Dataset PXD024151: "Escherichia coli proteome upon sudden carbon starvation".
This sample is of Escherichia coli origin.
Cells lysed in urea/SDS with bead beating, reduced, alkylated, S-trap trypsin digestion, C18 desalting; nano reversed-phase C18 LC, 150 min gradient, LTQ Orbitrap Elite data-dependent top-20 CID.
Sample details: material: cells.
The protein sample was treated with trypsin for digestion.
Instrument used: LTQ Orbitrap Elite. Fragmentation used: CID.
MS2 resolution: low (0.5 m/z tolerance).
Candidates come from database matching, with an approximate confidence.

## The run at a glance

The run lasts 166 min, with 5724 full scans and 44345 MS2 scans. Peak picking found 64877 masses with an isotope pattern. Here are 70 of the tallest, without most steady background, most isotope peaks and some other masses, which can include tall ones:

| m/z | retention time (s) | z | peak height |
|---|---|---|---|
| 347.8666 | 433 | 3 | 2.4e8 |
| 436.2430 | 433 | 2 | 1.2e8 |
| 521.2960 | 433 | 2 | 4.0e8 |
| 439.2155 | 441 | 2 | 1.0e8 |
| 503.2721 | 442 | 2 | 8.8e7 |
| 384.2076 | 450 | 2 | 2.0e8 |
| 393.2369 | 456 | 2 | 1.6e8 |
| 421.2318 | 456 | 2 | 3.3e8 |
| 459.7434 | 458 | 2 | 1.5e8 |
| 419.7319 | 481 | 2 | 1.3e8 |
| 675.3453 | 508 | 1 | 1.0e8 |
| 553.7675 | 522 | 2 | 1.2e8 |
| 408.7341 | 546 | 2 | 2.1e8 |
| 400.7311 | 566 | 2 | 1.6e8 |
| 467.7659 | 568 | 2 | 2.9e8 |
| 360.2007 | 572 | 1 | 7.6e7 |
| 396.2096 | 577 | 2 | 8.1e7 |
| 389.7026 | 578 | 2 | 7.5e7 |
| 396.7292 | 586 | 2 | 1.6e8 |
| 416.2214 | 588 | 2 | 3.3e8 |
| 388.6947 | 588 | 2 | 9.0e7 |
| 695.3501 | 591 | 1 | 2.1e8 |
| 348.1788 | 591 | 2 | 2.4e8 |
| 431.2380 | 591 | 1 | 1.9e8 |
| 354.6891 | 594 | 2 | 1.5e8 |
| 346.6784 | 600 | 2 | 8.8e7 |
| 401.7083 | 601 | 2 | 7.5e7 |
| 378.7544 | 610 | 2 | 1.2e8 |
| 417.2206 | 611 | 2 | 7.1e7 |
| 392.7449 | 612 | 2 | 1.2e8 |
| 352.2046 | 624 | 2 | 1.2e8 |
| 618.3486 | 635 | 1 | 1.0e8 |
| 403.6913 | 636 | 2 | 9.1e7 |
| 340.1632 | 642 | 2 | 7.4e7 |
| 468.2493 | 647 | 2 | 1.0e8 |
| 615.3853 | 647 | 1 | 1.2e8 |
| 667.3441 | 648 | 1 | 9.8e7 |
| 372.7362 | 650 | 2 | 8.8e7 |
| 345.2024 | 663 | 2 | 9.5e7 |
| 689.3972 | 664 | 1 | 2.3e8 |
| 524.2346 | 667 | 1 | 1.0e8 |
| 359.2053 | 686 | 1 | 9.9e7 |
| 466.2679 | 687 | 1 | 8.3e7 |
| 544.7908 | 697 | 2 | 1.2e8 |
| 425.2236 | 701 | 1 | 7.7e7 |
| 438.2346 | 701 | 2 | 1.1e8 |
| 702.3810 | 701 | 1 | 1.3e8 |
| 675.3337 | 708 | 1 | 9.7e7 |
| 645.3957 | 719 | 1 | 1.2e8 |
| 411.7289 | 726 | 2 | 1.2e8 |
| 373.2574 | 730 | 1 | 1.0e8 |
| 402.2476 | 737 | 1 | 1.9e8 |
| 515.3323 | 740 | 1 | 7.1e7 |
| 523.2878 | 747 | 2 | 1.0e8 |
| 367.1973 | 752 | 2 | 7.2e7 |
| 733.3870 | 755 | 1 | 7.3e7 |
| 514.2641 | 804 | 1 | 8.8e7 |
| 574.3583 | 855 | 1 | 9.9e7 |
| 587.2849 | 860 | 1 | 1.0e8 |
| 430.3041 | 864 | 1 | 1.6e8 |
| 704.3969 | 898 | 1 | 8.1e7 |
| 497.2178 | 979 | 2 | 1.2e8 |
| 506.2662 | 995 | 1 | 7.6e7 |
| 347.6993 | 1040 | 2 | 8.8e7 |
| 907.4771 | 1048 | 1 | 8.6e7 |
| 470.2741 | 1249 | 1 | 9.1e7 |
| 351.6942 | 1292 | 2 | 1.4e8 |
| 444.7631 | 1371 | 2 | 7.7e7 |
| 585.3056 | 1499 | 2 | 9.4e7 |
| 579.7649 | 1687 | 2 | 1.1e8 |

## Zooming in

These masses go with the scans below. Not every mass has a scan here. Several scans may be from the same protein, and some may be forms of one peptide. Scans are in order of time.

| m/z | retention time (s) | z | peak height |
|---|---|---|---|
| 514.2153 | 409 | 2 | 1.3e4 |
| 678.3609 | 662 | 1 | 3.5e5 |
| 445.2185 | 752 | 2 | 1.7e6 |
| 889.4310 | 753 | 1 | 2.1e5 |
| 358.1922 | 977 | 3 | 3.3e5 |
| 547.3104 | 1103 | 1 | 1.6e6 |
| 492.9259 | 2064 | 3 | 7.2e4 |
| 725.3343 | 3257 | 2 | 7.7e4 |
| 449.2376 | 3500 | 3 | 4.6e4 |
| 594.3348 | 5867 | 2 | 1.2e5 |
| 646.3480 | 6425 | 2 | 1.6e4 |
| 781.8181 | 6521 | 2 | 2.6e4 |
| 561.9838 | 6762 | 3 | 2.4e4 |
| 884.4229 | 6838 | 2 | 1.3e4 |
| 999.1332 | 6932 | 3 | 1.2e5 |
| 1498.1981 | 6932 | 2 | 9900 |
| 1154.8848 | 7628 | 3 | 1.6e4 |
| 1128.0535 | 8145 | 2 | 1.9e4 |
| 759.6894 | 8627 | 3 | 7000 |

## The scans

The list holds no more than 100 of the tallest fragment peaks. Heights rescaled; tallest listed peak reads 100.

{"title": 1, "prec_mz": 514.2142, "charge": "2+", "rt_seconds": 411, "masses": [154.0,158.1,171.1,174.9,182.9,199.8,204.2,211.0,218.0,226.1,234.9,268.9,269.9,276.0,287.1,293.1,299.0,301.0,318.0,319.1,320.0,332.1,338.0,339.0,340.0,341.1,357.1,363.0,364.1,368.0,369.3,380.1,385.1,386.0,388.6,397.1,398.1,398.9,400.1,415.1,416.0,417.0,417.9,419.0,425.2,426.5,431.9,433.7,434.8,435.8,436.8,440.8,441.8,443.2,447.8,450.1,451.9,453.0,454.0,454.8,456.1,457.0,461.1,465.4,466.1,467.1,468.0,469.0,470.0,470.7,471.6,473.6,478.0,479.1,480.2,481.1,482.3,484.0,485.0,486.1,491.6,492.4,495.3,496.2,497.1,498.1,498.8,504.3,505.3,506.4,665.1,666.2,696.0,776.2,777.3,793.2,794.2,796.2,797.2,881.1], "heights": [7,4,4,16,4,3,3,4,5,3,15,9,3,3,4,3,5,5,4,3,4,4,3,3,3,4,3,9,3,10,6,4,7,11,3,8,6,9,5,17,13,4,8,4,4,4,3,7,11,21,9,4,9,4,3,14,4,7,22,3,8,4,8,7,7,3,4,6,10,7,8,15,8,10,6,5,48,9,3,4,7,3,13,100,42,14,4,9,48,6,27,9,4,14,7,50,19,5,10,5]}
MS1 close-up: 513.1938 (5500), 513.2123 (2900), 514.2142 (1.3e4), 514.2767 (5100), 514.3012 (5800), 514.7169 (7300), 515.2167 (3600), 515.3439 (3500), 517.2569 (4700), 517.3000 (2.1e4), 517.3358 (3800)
Interpreted peaks:
ion	m/z
y7	793.2
parent-H2O(2+)	505.3
y6	665.1
y7 isotope	794.2
b2	234.9
y7-NH3	776.2
b3	363.0
y6 isotope	666.2
y4	461.1
y7-NH3 isotope	777.3
y2	218.0
b8	881.1
y4-H2O	443.2
y3	332.1
b6	696.0
Leading candidate: SM[Oxidation]QGM[Oxidation]ENAK
ID confidence: high
Protein: tRNA uridine 5-carboxymethylaminomethyl modification enzyme MnmG (mnmG, P0A6U3)

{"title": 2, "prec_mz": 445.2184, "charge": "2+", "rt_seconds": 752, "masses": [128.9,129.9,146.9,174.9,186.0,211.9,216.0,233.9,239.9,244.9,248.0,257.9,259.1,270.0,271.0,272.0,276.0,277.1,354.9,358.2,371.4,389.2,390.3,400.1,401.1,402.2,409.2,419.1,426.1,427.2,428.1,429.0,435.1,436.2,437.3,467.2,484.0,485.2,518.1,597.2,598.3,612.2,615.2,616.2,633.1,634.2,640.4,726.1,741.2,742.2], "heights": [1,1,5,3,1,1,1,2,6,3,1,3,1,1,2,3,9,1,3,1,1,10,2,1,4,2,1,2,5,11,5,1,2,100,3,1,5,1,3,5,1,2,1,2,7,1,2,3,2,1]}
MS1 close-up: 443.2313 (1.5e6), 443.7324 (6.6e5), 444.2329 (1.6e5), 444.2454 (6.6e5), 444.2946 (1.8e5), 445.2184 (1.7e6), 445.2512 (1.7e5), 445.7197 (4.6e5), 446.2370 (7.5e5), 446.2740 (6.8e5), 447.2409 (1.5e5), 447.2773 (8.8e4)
Interpreted peaks:
ion	m/z
parent-H2O(2+)	436.2
y3	389.2
y2	276.0
y5	633.1
b2-NH3	239.9
y1	146.9
b4-NH3	484.0
b5-NH3	597.2
y4	518.1
b3-NH3	354.9
y2-H2O	257.9
b6-NH3	726.1
y3 isotope	390.3
b5-NH3 isotope	598.3
y5 isotope	634.2
Leading candidate: QQDEIEK
ID confidence: high
Protein: tRNA uridine 5-carboxymethylaminomethyl modification enzyme MnmG (mnmG, P0A6U3)

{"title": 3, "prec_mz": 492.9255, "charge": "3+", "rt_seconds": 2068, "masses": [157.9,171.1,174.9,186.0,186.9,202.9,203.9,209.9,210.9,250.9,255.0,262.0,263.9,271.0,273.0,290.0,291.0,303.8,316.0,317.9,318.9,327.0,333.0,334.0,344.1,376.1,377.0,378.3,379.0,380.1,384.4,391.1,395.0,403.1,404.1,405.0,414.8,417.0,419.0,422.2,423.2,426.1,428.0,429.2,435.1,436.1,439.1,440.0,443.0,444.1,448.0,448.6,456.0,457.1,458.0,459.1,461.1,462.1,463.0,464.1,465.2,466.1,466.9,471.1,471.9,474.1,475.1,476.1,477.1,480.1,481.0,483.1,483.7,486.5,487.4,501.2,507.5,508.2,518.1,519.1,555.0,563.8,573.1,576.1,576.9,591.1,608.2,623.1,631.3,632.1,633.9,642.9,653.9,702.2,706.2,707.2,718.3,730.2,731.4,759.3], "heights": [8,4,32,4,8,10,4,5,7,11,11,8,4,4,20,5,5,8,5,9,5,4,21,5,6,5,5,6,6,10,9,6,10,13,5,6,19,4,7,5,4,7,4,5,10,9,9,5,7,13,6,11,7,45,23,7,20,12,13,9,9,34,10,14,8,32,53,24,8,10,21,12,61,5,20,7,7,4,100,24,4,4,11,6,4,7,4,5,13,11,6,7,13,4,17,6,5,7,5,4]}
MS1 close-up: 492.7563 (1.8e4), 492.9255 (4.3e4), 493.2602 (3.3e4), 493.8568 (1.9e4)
Interpreted peaks:
ion	m/z
y5	518.1
y1	174.9
y5 isotope	519.1
y3	333.0
y4	461.1
b8-H2O(2+)	414.8
b9-H2O(2+)	471.1
y4-NH3 or y9(2+)	444.1
b4	463.0
y6	631.3
b5-H2O or b11(2+)	573.1
b9(2+)	480.1
y8(2+)	395.0
b7(2+)	380.1
y2	262.0
b5	591.1
b2	210.9
y7	718.3
b7	759.3
Leading candidate: LN[Ammonia-loss]DHKPASIGQASR
ID confidence: medium
Protein: tRNA uridine 5-carboxymethylaminomethyl modification enzyme MnmG (mnmG, P0A6U3), if the peptide is right

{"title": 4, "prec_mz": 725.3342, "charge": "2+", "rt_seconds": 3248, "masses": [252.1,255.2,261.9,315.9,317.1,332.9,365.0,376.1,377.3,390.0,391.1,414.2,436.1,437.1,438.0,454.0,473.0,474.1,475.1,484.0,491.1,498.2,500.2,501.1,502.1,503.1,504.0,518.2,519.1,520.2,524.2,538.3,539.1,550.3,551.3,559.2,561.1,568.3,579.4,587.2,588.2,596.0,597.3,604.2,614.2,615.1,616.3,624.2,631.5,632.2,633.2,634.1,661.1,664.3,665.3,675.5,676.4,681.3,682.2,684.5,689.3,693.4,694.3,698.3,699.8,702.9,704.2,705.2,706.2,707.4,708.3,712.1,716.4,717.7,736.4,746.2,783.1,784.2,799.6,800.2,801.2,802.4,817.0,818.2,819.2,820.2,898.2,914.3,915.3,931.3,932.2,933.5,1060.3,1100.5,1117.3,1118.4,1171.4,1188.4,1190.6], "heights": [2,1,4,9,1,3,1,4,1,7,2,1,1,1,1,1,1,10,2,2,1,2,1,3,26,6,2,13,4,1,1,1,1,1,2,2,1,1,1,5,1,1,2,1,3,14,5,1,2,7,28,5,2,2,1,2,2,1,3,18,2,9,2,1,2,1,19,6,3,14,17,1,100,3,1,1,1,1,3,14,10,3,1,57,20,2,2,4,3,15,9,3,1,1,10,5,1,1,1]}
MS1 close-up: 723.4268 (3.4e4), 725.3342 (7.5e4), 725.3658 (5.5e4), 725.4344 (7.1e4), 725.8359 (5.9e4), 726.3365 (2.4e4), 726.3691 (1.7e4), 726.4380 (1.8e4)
Interpreted peaks:
ion	m/z
parent-H2O(2+)	716.4
y7	818.2
y5	633.2
b4-NH3	502.1
y7 isotope	819.2
y6	704.2
y8	931.3
b7-NH3 or y7-H2O	800.2
b5-NH3 or y5-H2O	615.1
y4	518.2
y9	1117.3
b3-NH3	315.9
b5	632.2
y3	390.0
b4-NH3 isotope	503.1
y6 isotope	705.2
y9 isotope	1118.4
y5 isotope	634.1
y2	261.9
b3	332.9
b5-H2O	614.2
y9(2+)	559.2
y3 isotope	391.1
Leading candidate: QGM[Oxidation]WLNADQQSR
ID confidence: high
Protein: Aerobic glycerol-3-phosphate dehydrogenase (glpD, P13035)

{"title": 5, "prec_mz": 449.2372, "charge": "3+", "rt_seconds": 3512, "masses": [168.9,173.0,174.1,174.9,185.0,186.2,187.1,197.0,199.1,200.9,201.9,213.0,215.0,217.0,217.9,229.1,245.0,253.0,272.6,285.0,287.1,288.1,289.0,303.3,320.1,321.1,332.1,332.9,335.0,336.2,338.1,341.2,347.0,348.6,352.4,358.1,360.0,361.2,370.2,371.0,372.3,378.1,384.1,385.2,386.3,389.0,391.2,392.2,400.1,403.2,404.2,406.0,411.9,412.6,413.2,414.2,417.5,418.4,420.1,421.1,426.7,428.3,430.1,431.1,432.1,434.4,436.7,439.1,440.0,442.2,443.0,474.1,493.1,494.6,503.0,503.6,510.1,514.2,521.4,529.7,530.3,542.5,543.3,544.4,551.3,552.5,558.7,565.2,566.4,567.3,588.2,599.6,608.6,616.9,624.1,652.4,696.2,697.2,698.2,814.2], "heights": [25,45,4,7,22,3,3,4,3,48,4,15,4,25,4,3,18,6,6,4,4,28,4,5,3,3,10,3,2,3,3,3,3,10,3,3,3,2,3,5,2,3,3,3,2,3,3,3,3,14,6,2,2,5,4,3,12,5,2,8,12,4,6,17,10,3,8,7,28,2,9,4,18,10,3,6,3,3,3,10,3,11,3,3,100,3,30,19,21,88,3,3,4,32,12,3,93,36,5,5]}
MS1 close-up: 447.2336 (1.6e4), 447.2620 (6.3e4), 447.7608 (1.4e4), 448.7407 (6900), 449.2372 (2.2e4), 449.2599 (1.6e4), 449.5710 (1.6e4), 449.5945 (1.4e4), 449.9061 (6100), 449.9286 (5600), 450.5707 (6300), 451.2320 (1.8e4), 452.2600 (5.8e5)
Interpreted peaks:
ion	m/z
y9(2+)	551.3
y10(2+)	616.9
y2	288.1
a2	217.0
b2	245.0
y3	403.2
y8(2+)	494.6
b9(2+)	529.7
b4	514.2
y5	588.2
b3	358.1
Leading candidate: LMLREDNADLR
ID confidence: high
Protein: tRNA uridine 5-carboxymethylaminomethyl modification enzyme MnmG (mnmG, P0A6U3)

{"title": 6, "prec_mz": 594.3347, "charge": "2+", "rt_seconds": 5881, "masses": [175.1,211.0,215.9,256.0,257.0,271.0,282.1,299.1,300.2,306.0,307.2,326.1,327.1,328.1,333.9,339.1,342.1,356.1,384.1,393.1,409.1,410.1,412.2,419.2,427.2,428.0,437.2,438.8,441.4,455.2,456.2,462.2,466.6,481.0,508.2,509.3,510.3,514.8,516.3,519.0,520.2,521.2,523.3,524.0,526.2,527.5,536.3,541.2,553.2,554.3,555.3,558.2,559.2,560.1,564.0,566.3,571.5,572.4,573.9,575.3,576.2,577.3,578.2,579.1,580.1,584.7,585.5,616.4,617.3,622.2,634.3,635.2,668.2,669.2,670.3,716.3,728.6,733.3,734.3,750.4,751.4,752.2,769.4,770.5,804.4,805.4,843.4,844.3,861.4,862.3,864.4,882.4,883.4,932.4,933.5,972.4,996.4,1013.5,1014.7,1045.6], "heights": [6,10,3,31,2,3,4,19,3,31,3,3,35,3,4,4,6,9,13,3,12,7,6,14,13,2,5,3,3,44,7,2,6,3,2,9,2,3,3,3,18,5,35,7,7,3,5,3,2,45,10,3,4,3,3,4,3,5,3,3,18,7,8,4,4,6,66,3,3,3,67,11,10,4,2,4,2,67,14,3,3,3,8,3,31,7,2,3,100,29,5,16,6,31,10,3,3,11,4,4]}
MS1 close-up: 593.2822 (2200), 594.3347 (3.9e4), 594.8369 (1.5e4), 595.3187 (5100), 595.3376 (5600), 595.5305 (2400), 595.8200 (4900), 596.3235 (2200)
Interpreted peaks:
ion	m/z
y8	861.4
y5	634.3
y6	733.3
parent-H2O(2+)	585.5
b7	554.3
b6	455.2
b4	327.1
y10(2+)	523.3
y2	306.0
y7	804.4
b3	256.0
y9	932.4
y8 isotope	862.3
a4	299.1
y4	520.2
b10	882.4
y3	419.2
y6 isotope	734.3
a6	427.2
b5	384.1
y5 isotope	635.2
b11	1013.5
y9 isotope	933.5
b8	668.2
b7 isotope	555.3
a5	356.1
b9	769.4
b6 isotope	456.2
y7 isotope	805.4
y1	175.1
b10 isotope	883.4
b6-H2O	437.2
y4 isotope	521.2
b10-H2O	864.4
b7-H2O	536.3
y6-NH3	716.3
b8 isotope	669.2
y10	1045.6
b11 isotope	1014.7
b11-NH3	996.4
b9 isotope	770.5
y8-H2O	843.4
Leading candidate: AALAGAVNTLMR
ID confidence: high
Protein: Shikimate dehydrogenase (NADP(+)) (aroE, P15770)

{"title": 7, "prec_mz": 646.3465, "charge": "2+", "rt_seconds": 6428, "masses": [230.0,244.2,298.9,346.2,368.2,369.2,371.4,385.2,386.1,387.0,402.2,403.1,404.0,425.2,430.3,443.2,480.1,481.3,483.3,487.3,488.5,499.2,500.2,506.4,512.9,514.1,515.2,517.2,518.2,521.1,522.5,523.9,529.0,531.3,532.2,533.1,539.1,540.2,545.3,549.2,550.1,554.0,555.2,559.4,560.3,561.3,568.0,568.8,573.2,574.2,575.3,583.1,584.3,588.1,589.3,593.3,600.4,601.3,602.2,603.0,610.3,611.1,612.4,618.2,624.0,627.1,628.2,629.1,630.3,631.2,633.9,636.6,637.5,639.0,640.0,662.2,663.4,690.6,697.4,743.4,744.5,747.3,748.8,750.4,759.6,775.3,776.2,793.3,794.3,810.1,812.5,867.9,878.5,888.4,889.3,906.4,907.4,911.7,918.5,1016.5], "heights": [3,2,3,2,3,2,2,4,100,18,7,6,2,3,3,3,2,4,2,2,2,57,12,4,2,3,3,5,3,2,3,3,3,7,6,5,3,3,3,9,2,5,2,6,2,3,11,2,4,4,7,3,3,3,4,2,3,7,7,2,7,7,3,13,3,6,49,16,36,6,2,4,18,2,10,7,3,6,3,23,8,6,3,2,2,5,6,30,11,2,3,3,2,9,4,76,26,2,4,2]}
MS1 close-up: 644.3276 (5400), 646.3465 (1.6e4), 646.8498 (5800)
Interpreted peaks:
ion	m/z
y3 or b4	386.1
y7	906.4
y4	499.2
y5	630.3
b7	793.3
y7 isotope	907.4
y6	743.4
parent-H2O(2+)	637.5
y10(2+)	618.2
y4 isotope	500.2
y9(2+)	568.0
b7 isotope	794.3
b5	549.2
b8-H2O	888.4
y6 isotope	744.5
b6	662.2
b5-H2O	531.3
y5 isotope	631.2
b7-NH3	776.2
b7-H2O	775.3
a3	230.0
b6 isotope	663.4
b5 isotope	550.1
Leading candidate: GVTQYLMLPNR
ID confidence: high
Protein: Regulatory protein SdiA (sdiA, P07026)

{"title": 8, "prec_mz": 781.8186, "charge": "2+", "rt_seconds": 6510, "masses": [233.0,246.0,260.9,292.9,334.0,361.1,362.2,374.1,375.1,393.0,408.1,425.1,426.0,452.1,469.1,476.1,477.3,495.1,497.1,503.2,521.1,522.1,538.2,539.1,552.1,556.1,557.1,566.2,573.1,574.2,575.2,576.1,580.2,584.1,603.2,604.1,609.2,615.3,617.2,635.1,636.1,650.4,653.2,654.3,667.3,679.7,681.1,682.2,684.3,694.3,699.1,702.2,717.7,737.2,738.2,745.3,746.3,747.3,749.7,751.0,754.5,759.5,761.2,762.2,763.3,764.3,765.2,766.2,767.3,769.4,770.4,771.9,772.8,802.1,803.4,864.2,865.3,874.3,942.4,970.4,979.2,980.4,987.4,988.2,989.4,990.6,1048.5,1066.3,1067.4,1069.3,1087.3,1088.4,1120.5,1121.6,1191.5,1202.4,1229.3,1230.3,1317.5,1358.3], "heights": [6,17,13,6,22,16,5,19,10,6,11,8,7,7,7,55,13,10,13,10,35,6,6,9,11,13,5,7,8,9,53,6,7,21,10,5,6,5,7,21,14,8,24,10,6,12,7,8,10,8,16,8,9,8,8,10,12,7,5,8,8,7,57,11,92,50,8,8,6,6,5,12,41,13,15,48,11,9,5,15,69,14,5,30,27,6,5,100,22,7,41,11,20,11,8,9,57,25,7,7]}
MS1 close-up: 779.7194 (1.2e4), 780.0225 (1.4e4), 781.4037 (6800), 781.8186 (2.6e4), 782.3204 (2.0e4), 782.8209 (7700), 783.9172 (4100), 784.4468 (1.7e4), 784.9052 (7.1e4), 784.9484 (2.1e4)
Interpreted peaks:
ion	m/z
y9	1066.3
y8	979.2
y6	761.2
y10	1229.3
y4	476.1
y5	575.2
y7	864.2
b9	1087.3
parent-H2O(2+)	772.8
b8	988.2
y10 isotope	1230.3
y9 isotope	1067.4
b3	334.0
b5	584.1
y2	246.0
b6	699.1
y3	361.1
y4 isotope	477.3
b4	497.1
b7	802.1
a5	556.1
y11(2+)	679.7
b9 isotope	1088.4
y6 isotope	762.2
y7 isotope	865.3
b10	1202.4
b9-H2O	1069.3
a4	469.1
b6-H2O	681.1
y11	1358.3
b11	1317.5
b5-H2O	566.2
y5 isotope	576.1
y10(2+)	615.3
y3 isotope	362.2
Leading candidate: GFEYSDCWVDDAR
ID confidence: high
Protein: Aerobic glycerol-3-phosphate dehydrogenase (glpD, P13035)

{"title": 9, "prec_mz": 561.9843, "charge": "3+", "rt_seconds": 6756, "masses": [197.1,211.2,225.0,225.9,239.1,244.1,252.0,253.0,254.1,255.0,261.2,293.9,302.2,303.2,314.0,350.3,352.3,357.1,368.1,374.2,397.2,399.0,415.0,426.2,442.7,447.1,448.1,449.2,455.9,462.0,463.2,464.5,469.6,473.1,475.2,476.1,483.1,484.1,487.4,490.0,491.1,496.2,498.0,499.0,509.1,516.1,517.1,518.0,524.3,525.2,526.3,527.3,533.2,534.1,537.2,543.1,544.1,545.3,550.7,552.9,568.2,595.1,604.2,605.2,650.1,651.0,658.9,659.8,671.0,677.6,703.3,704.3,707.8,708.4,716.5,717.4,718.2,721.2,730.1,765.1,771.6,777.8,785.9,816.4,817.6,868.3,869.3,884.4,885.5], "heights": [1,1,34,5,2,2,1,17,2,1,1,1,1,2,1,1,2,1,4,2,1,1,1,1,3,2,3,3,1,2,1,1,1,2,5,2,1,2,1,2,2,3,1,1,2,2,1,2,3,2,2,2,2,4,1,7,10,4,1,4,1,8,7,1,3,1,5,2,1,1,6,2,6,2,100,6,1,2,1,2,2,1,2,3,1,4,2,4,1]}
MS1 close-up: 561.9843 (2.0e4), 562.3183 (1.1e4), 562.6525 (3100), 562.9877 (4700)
Interpreted peaks:
ion	m/z
y13(2+)	716.5
a2	225.0
b2	253.0
y5	604.2
y6	703.3
y12(2+)	658.9
y4	475.2
b8	868.3
b3	368.1
b4	496.2
y7	816.4
y3	374.2
y6 isotope	704.3
b8 isotope	869.3
y5 isotope	605.2
Leading candidate: [Delta:H(2)C(2)]-LIDQATAEIVETAKR
ID confidence: low
Protein: Small ribosomal subunit protein uS10 (rpsJ, P0A7R7), if the peptide is right

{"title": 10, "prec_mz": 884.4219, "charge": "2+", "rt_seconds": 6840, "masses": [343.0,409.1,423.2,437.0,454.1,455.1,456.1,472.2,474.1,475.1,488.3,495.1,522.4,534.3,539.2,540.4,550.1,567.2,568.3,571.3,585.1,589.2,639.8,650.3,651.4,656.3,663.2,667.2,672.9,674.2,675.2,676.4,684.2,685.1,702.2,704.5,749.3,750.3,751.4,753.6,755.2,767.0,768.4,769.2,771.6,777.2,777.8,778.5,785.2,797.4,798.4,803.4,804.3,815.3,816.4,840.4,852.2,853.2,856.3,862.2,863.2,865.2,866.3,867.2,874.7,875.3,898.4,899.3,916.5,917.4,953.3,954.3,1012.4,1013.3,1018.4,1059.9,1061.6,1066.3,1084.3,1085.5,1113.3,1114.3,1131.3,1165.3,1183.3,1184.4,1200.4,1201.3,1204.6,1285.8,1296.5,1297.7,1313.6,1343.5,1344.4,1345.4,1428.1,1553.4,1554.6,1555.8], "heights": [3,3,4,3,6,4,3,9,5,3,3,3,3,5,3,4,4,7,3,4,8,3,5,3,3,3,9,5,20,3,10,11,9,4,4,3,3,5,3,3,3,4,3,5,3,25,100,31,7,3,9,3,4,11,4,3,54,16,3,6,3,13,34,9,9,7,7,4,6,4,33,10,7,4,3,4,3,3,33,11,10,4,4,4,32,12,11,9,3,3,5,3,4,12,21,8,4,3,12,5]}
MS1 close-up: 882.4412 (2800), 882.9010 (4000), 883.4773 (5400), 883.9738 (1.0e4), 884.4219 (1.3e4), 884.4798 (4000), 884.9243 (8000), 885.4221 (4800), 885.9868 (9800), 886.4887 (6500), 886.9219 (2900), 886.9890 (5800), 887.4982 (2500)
Interpreted peaks:
ion	m/z
y7	852.2
y9	1084.3
y8	953.3
y10	1183.3
y7 isotope	853.2
y10 isotope	1184.4
y9 isotope	1085.5
b7	815.3
y8 isotope	954.3
b4	472.2
b6	684.2
b5	585.1
b5-H2O	567.2
b8-H2O	898.4
parent-H2O(2+)	875.3
b4-H2O	454.1
b6-NH3	667.2
y11	1296.5
y10-H2O	1165.3
b6 isotope	685.1
b7 isotope	816.4
a6	656.3
b5-H2O isotope	568.3
b3	343.0
y4	495.1
y9-H2O	1066.3
y6	755.2
Leading candidate: LNDEIVMTPEMNFSK
ID confidence: high
Protein: Regulatory protein SdiA (sdiA, P07026)

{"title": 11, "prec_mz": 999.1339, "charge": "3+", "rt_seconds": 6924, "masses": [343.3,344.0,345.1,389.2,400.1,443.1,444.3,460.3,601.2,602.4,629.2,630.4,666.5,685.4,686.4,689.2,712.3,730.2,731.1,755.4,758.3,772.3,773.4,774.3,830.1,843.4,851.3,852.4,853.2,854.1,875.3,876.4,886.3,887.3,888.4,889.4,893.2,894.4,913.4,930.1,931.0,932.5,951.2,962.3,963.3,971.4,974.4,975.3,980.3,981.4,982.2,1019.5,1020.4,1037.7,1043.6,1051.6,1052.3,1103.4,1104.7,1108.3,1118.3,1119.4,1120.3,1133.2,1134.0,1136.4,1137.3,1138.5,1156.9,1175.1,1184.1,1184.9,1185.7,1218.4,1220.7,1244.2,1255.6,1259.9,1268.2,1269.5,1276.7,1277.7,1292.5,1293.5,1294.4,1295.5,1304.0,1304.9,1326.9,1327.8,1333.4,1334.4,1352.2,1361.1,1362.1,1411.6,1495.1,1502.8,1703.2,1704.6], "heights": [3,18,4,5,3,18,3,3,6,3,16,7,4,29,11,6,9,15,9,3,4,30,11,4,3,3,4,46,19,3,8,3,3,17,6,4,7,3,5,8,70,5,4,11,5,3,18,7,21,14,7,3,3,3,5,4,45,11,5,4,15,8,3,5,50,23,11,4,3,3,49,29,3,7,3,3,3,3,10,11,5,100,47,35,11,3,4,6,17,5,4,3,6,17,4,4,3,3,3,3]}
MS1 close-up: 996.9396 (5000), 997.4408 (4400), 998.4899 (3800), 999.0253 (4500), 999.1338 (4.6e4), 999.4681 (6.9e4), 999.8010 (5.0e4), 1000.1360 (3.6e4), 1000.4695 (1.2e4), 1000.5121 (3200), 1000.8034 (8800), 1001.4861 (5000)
Interpreted peaks:
ion	m/z
y20(2+)	1134.0
y21(2+)	1184.1
b11	1292.5
y15(2+)	852.4
y19(2+)	1052.3
b11 isotope	1293.5
y7	772.3
y6	685.4
b10	1136.4
b8	980.3
b4	443.1
b3	344.0
y9	974.4
y8	887.3
y23(2+)	1326.9
b24(2+)	1361.1
b5	629.2
b10-H2O	1118.3
b6	730.2
b8 isotope	981.4
b10 isotope	1137.3
y10	1103.4
y7 isotope	773.4
b8-H2O	962.3
y6 isotope	686.4
y22-H2O(2+) or b22(2+)	1268.2
b6-H2O	712.3
b6 isotope	731.1
y16(2+)	930.1
b7-H2O	875.3
b10-H2O isotope	1119.4
b7	893.2
y11	1218.4
y9 isotope	975.3
b5 isotope	630.4
y8 isotope	888.4
y3	389.2
b8-H2O isotope	963.3
b23(2+)	1304.0
y12	1333.4
b7 isotope	894.4
b7-H2O isotope	876.4
y12 isotope	1334.4
Leading candidate: DDIVWTYSGVRPLC[Carbamidomethyl]DDESDSPQAITR
ID confidence: high
Protein: Aerobic glycerol-3-phosphate dehydrogenase (glpD, P13035)

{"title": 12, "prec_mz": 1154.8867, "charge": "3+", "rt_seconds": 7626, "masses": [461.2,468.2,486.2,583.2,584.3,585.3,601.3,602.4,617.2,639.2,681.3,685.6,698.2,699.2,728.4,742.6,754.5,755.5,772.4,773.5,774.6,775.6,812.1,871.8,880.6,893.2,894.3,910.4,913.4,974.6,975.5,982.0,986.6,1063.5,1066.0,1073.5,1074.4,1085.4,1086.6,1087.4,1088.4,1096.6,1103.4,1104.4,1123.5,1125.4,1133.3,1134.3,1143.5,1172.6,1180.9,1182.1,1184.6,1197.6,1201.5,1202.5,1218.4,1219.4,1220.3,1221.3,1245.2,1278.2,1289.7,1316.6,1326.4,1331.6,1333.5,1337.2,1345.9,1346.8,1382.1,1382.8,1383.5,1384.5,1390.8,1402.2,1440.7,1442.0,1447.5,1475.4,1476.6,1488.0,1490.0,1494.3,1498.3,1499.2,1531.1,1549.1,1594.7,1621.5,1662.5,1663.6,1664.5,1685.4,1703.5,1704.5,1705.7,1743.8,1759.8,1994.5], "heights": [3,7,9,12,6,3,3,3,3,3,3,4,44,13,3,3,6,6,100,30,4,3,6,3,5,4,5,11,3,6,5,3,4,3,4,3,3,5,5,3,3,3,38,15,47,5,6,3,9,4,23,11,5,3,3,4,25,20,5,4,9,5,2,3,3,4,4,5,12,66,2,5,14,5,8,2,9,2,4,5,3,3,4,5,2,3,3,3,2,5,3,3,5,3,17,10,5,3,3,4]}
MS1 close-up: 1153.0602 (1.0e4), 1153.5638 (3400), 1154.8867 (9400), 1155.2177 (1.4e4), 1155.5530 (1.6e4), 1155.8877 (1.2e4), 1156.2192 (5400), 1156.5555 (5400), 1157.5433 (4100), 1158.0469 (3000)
Relative to scan 11, this peptide measures about 467.26 Da heavier. Recurring here: that scan's y7, y10, y11 and y12. Moved by the same mass: that scan's b4 to 910.4 (b8 here), b5 to 1096.6 (b9 here), b6 to 1197.6 (b10 here), b8 to 1447.5 (b12 here), b11 to 1759.8 (b15 here).
Interpreted peaks:
ion	m/z
y7	772.4
b19(2+)	1123.5
b6	698.2
y10	1103.4
y7 isotope	773.5
y11	1218.4
b20(2+)	1180.9
y11 isotope	1219.4
y15	1703.5
y10 isotope	1104.4
y24(2+)	1383.5
b6 isotope	699.2
b5	583.2
b23(2+)	1345.9
b8	910.4
y15 isotope	1704.5
b21(2+)	1245.2
y25(2+)	1440.7
b4	468.2
b5 isotope	584.3
y10-H2O	1085.4
b12	1447.5
y12	1333.5
b10	1197.6
b15	1759.8
b9	1096.6
Leading candidate: [Gln->pyro-Glu]-QLSRDDIVWTYSGVRPLC[Carbamidomethyl]DDESDSPQAITR
ID confidence: high
Protein: Aerobic glycerol-3-phosphate dehydrogenase (glpD, P13035)

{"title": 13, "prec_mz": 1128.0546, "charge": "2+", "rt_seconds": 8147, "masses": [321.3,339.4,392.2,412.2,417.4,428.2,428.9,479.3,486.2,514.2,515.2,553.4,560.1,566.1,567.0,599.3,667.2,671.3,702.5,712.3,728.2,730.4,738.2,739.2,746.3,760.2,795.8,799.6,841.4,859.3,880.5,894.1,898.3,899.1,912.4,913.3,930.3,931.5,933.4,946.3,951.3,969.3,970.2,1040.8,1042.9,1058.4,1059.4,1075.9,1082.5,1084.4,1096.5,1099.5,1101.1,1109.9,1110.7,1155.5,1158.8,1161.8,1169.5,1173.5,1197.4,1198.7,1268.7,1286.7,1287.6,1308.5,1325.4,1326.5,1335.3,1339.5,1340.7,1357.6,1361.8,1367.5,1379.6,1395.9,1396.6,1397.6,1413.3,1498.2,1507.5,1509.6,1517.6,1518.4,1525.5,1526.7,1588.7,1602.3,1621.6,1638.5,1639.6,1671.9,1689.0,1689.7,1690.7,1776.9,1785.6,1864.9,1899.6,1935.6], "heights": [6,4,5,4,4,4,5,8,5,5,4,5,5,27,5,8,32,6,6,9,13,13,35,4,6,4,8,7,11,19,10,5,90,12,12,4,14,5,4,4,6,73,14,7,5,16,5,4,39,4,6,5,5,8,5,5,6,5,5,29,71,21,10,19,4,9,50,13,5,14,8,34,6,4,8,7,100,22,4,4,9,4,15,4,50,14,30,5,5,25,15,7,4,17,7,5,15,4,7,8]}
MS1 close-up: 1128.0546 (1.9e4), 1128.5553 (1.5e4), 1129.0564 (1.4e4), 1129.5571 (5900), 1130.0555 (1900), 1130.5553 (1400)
Interpreted peaks:
ion	m/z
y14	1396.6
y9	898.3
y10	969.3
y12	1197.4
y15	1525.5
y13	1325.4
y11	1082.5
y8	738.2
b13	1357.6
y7	667.2
b15	1588.7
b11	1173.5
y6	566.1
y16	1638.5
y14 isotope	1397.6
b12	1286.7
b8	859.3
b16	1689.7
b10	1058.4
b14	1517.6
y17	1785.6
y16 isotope	1639.6
b9	930.3
y10 isotope	970.2
b13-H2O	1339.5
y15 isotope	1526.7
y13 isotope	1326.5
b7	730.4
y9 isotope	899.1
b9-H2O	912.4
b8-H2O	841.4
y15-H2O	1507.5
y13-NH3	1308.5
b7-H2O	712.3
y5	479.3
b16 isotope	1690.7
y10-H2O	951.3
b11-H2O	1155.5
y16-NH3	1621.6
b9 isotope	931.5
y4	392.2
y6 isotope	567.0
y21(2+)	1099.5
y20(2+)	1042.9
b10 isotope	1059.4
b14 isotope	1518.4
y8 isotope	739.2
b12 isotope	1287.6
Leading candidate: GLSVLM[Oxidation]LEAQDLAC[Carbamidomethyl]ATSSASSK
ID confidence: high
Protein: Aerobic glycerol-3-phosphate dehydrogenase (glpD, P13035)

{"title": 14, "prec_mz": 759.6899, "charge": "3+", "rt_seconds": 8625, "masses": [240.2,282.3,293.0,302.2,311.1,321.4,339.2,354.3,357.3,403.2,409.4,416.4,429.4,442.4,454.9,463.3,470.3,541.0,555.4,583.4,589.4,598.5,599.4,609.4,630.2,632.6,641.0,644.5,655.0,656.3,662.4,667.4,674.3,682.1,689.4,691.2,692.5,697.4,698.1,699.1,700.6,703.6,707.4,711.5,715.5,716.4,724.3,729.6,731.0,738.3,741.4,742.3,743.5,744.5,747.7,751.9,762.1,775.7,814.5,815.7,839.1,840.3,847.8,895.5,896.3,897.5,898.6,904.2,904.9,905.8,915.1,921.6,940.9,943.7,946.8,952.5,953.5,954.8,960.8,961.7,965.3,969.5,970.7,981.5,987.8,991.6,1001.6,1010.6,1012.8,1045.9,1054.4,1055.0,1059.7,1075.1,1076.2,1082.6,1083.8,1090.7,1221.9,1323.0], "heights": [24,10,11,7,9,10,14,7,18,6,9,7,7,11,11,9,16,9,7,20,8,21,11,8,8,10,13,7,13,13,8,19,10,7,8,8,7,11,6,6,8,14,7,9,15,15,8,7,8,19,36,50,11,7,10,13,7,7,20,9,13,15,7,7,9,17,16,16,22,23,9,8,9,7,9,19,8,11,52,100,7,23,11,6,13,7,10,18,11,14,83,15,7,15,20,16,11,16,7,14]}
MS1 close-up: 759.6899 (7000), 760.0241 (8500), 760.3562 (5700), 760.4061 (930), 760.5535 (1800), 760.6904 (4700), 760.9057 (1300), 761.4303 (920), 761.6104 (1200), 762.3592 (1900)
Compared with scan 13, this peptide measures about 21.95 Da heavier. Recurring here: scan 13's y7, y10 and y11. Moved by the same mass: scan 13's b9 to 952.5.
Interpreted peaks:
ion	m/z
y20(2+)	1054.4
y18(2+)	960.8
b3-H2O or y5(2+)	240.2
y10	969.5
b11(2+)	598.5
b6-H2O	583.4
b9	952.5
y7	667.4
b4	357.3
y19(2+)	1010.6
b5	470.3
y11	1082.6
y16(2+)	839.1
y11 isotope	1083.8
a5	442.4
b9 isotope	953.5
b11-H2O(2+)	589.4
y17-H2O(2+)	895.5
b18(2+)	943.7
y14(2+)	699.1
Leading candidate: GLSVLMLEAQDLAC[Carbamidomethyl]ATSSASSK with a calcium ion in place of two protons (+37.947 Da) (unlocalised)
ID confidence: fairly high
Protein: Aerobic glycerol-3-phosphate dehydrogenase (glpD, P13035)

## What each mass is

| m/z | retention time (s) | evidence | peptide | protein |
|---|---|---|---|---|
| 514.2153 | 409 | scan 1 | SM[Oxidation]QGM[Oxidation]ENAK | mnmG |
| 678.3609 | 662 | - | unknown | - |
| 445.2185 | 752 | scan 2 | QQDEIEK | mnmG |
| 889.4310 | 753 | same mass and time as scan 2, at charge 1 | QQDEIEK | mnmG |
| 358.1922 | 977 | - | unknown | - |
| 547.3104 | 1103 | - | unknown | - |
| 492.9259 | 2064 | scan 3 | LN[Ammonia-loss]DHKPASIGQASR (uncertain) | mnmG, if the peptide is right |
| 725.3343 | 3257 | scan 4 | QGM[Oxidation]WLNADQQSR | glpD |
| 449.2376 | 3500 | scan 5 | LMLREDNADLR | mnmG |
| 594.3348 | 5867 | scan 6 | AALAGAVNTLMR | aroE |
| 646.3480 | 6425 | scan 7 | GVTQYLMLPNR | sdiA |
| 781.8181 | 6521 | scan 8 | GFEYSDCWVDDAR | glpD |
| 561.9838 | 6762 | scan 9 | [Delta:H(2)C(2)]-LIDQATAEIVETAKR (uncertain) | rpsJ, if the peptide is right |
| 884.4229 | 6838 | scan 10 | LNDEIVMTPEMNFSK | sdiA |
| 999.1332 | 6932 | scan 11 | DDIVWTYSGVRPLC[Carbamidomethyl]DDESDSPQAITR | glpD |
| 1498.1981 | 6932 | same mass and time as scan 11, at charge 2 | DDIVWTYSGVRPLC[Carbamidomethyl]DDESDSPQAITR | glpD |
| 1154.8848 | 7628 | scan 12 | [Gln->pyro-Glu]-QLSRDDIVWTYSGVRPLC[Carbamidomethyl]DDESDSPQAITR | glpD |
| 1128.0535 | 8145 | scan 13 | GLSVLM[Oxidation]LEAQDLAC[Carbamidomethyl]ATSSASSK | glpD |
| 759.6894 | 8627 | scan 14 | GLSVLMLEAQDLAC[Carbamidomethyl]ATSSASSK with a calcium ion in place of two protons (+37.947 Da); the site is not settled | glpD |

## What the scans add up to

- Scans 1, 2 and 5: 3 peptides of tRNA uridine 5-carboxymethylaminomethyl modification enzyme MnmG (mnmG, P0A6U3). These scans cover residues 327-335, 437-447 and 555-561 of its 629 residues. Scan 3 may belong here too.
- Scans 4, 8, 11, 12, 13 and 14: 5 peptides of Aerobic glycerol-3-phosphate dehydrogenase (glpD, P13035). These scans cover residues 26-47, 138-150, 303-332 and 473-484 of its 501 residues.
- Scans 7 and 10: 2 peptides of Regulatory protein SdiA (sdiA, P07026). These scans cover residues 118-128 and 168-182 of its 240 residues.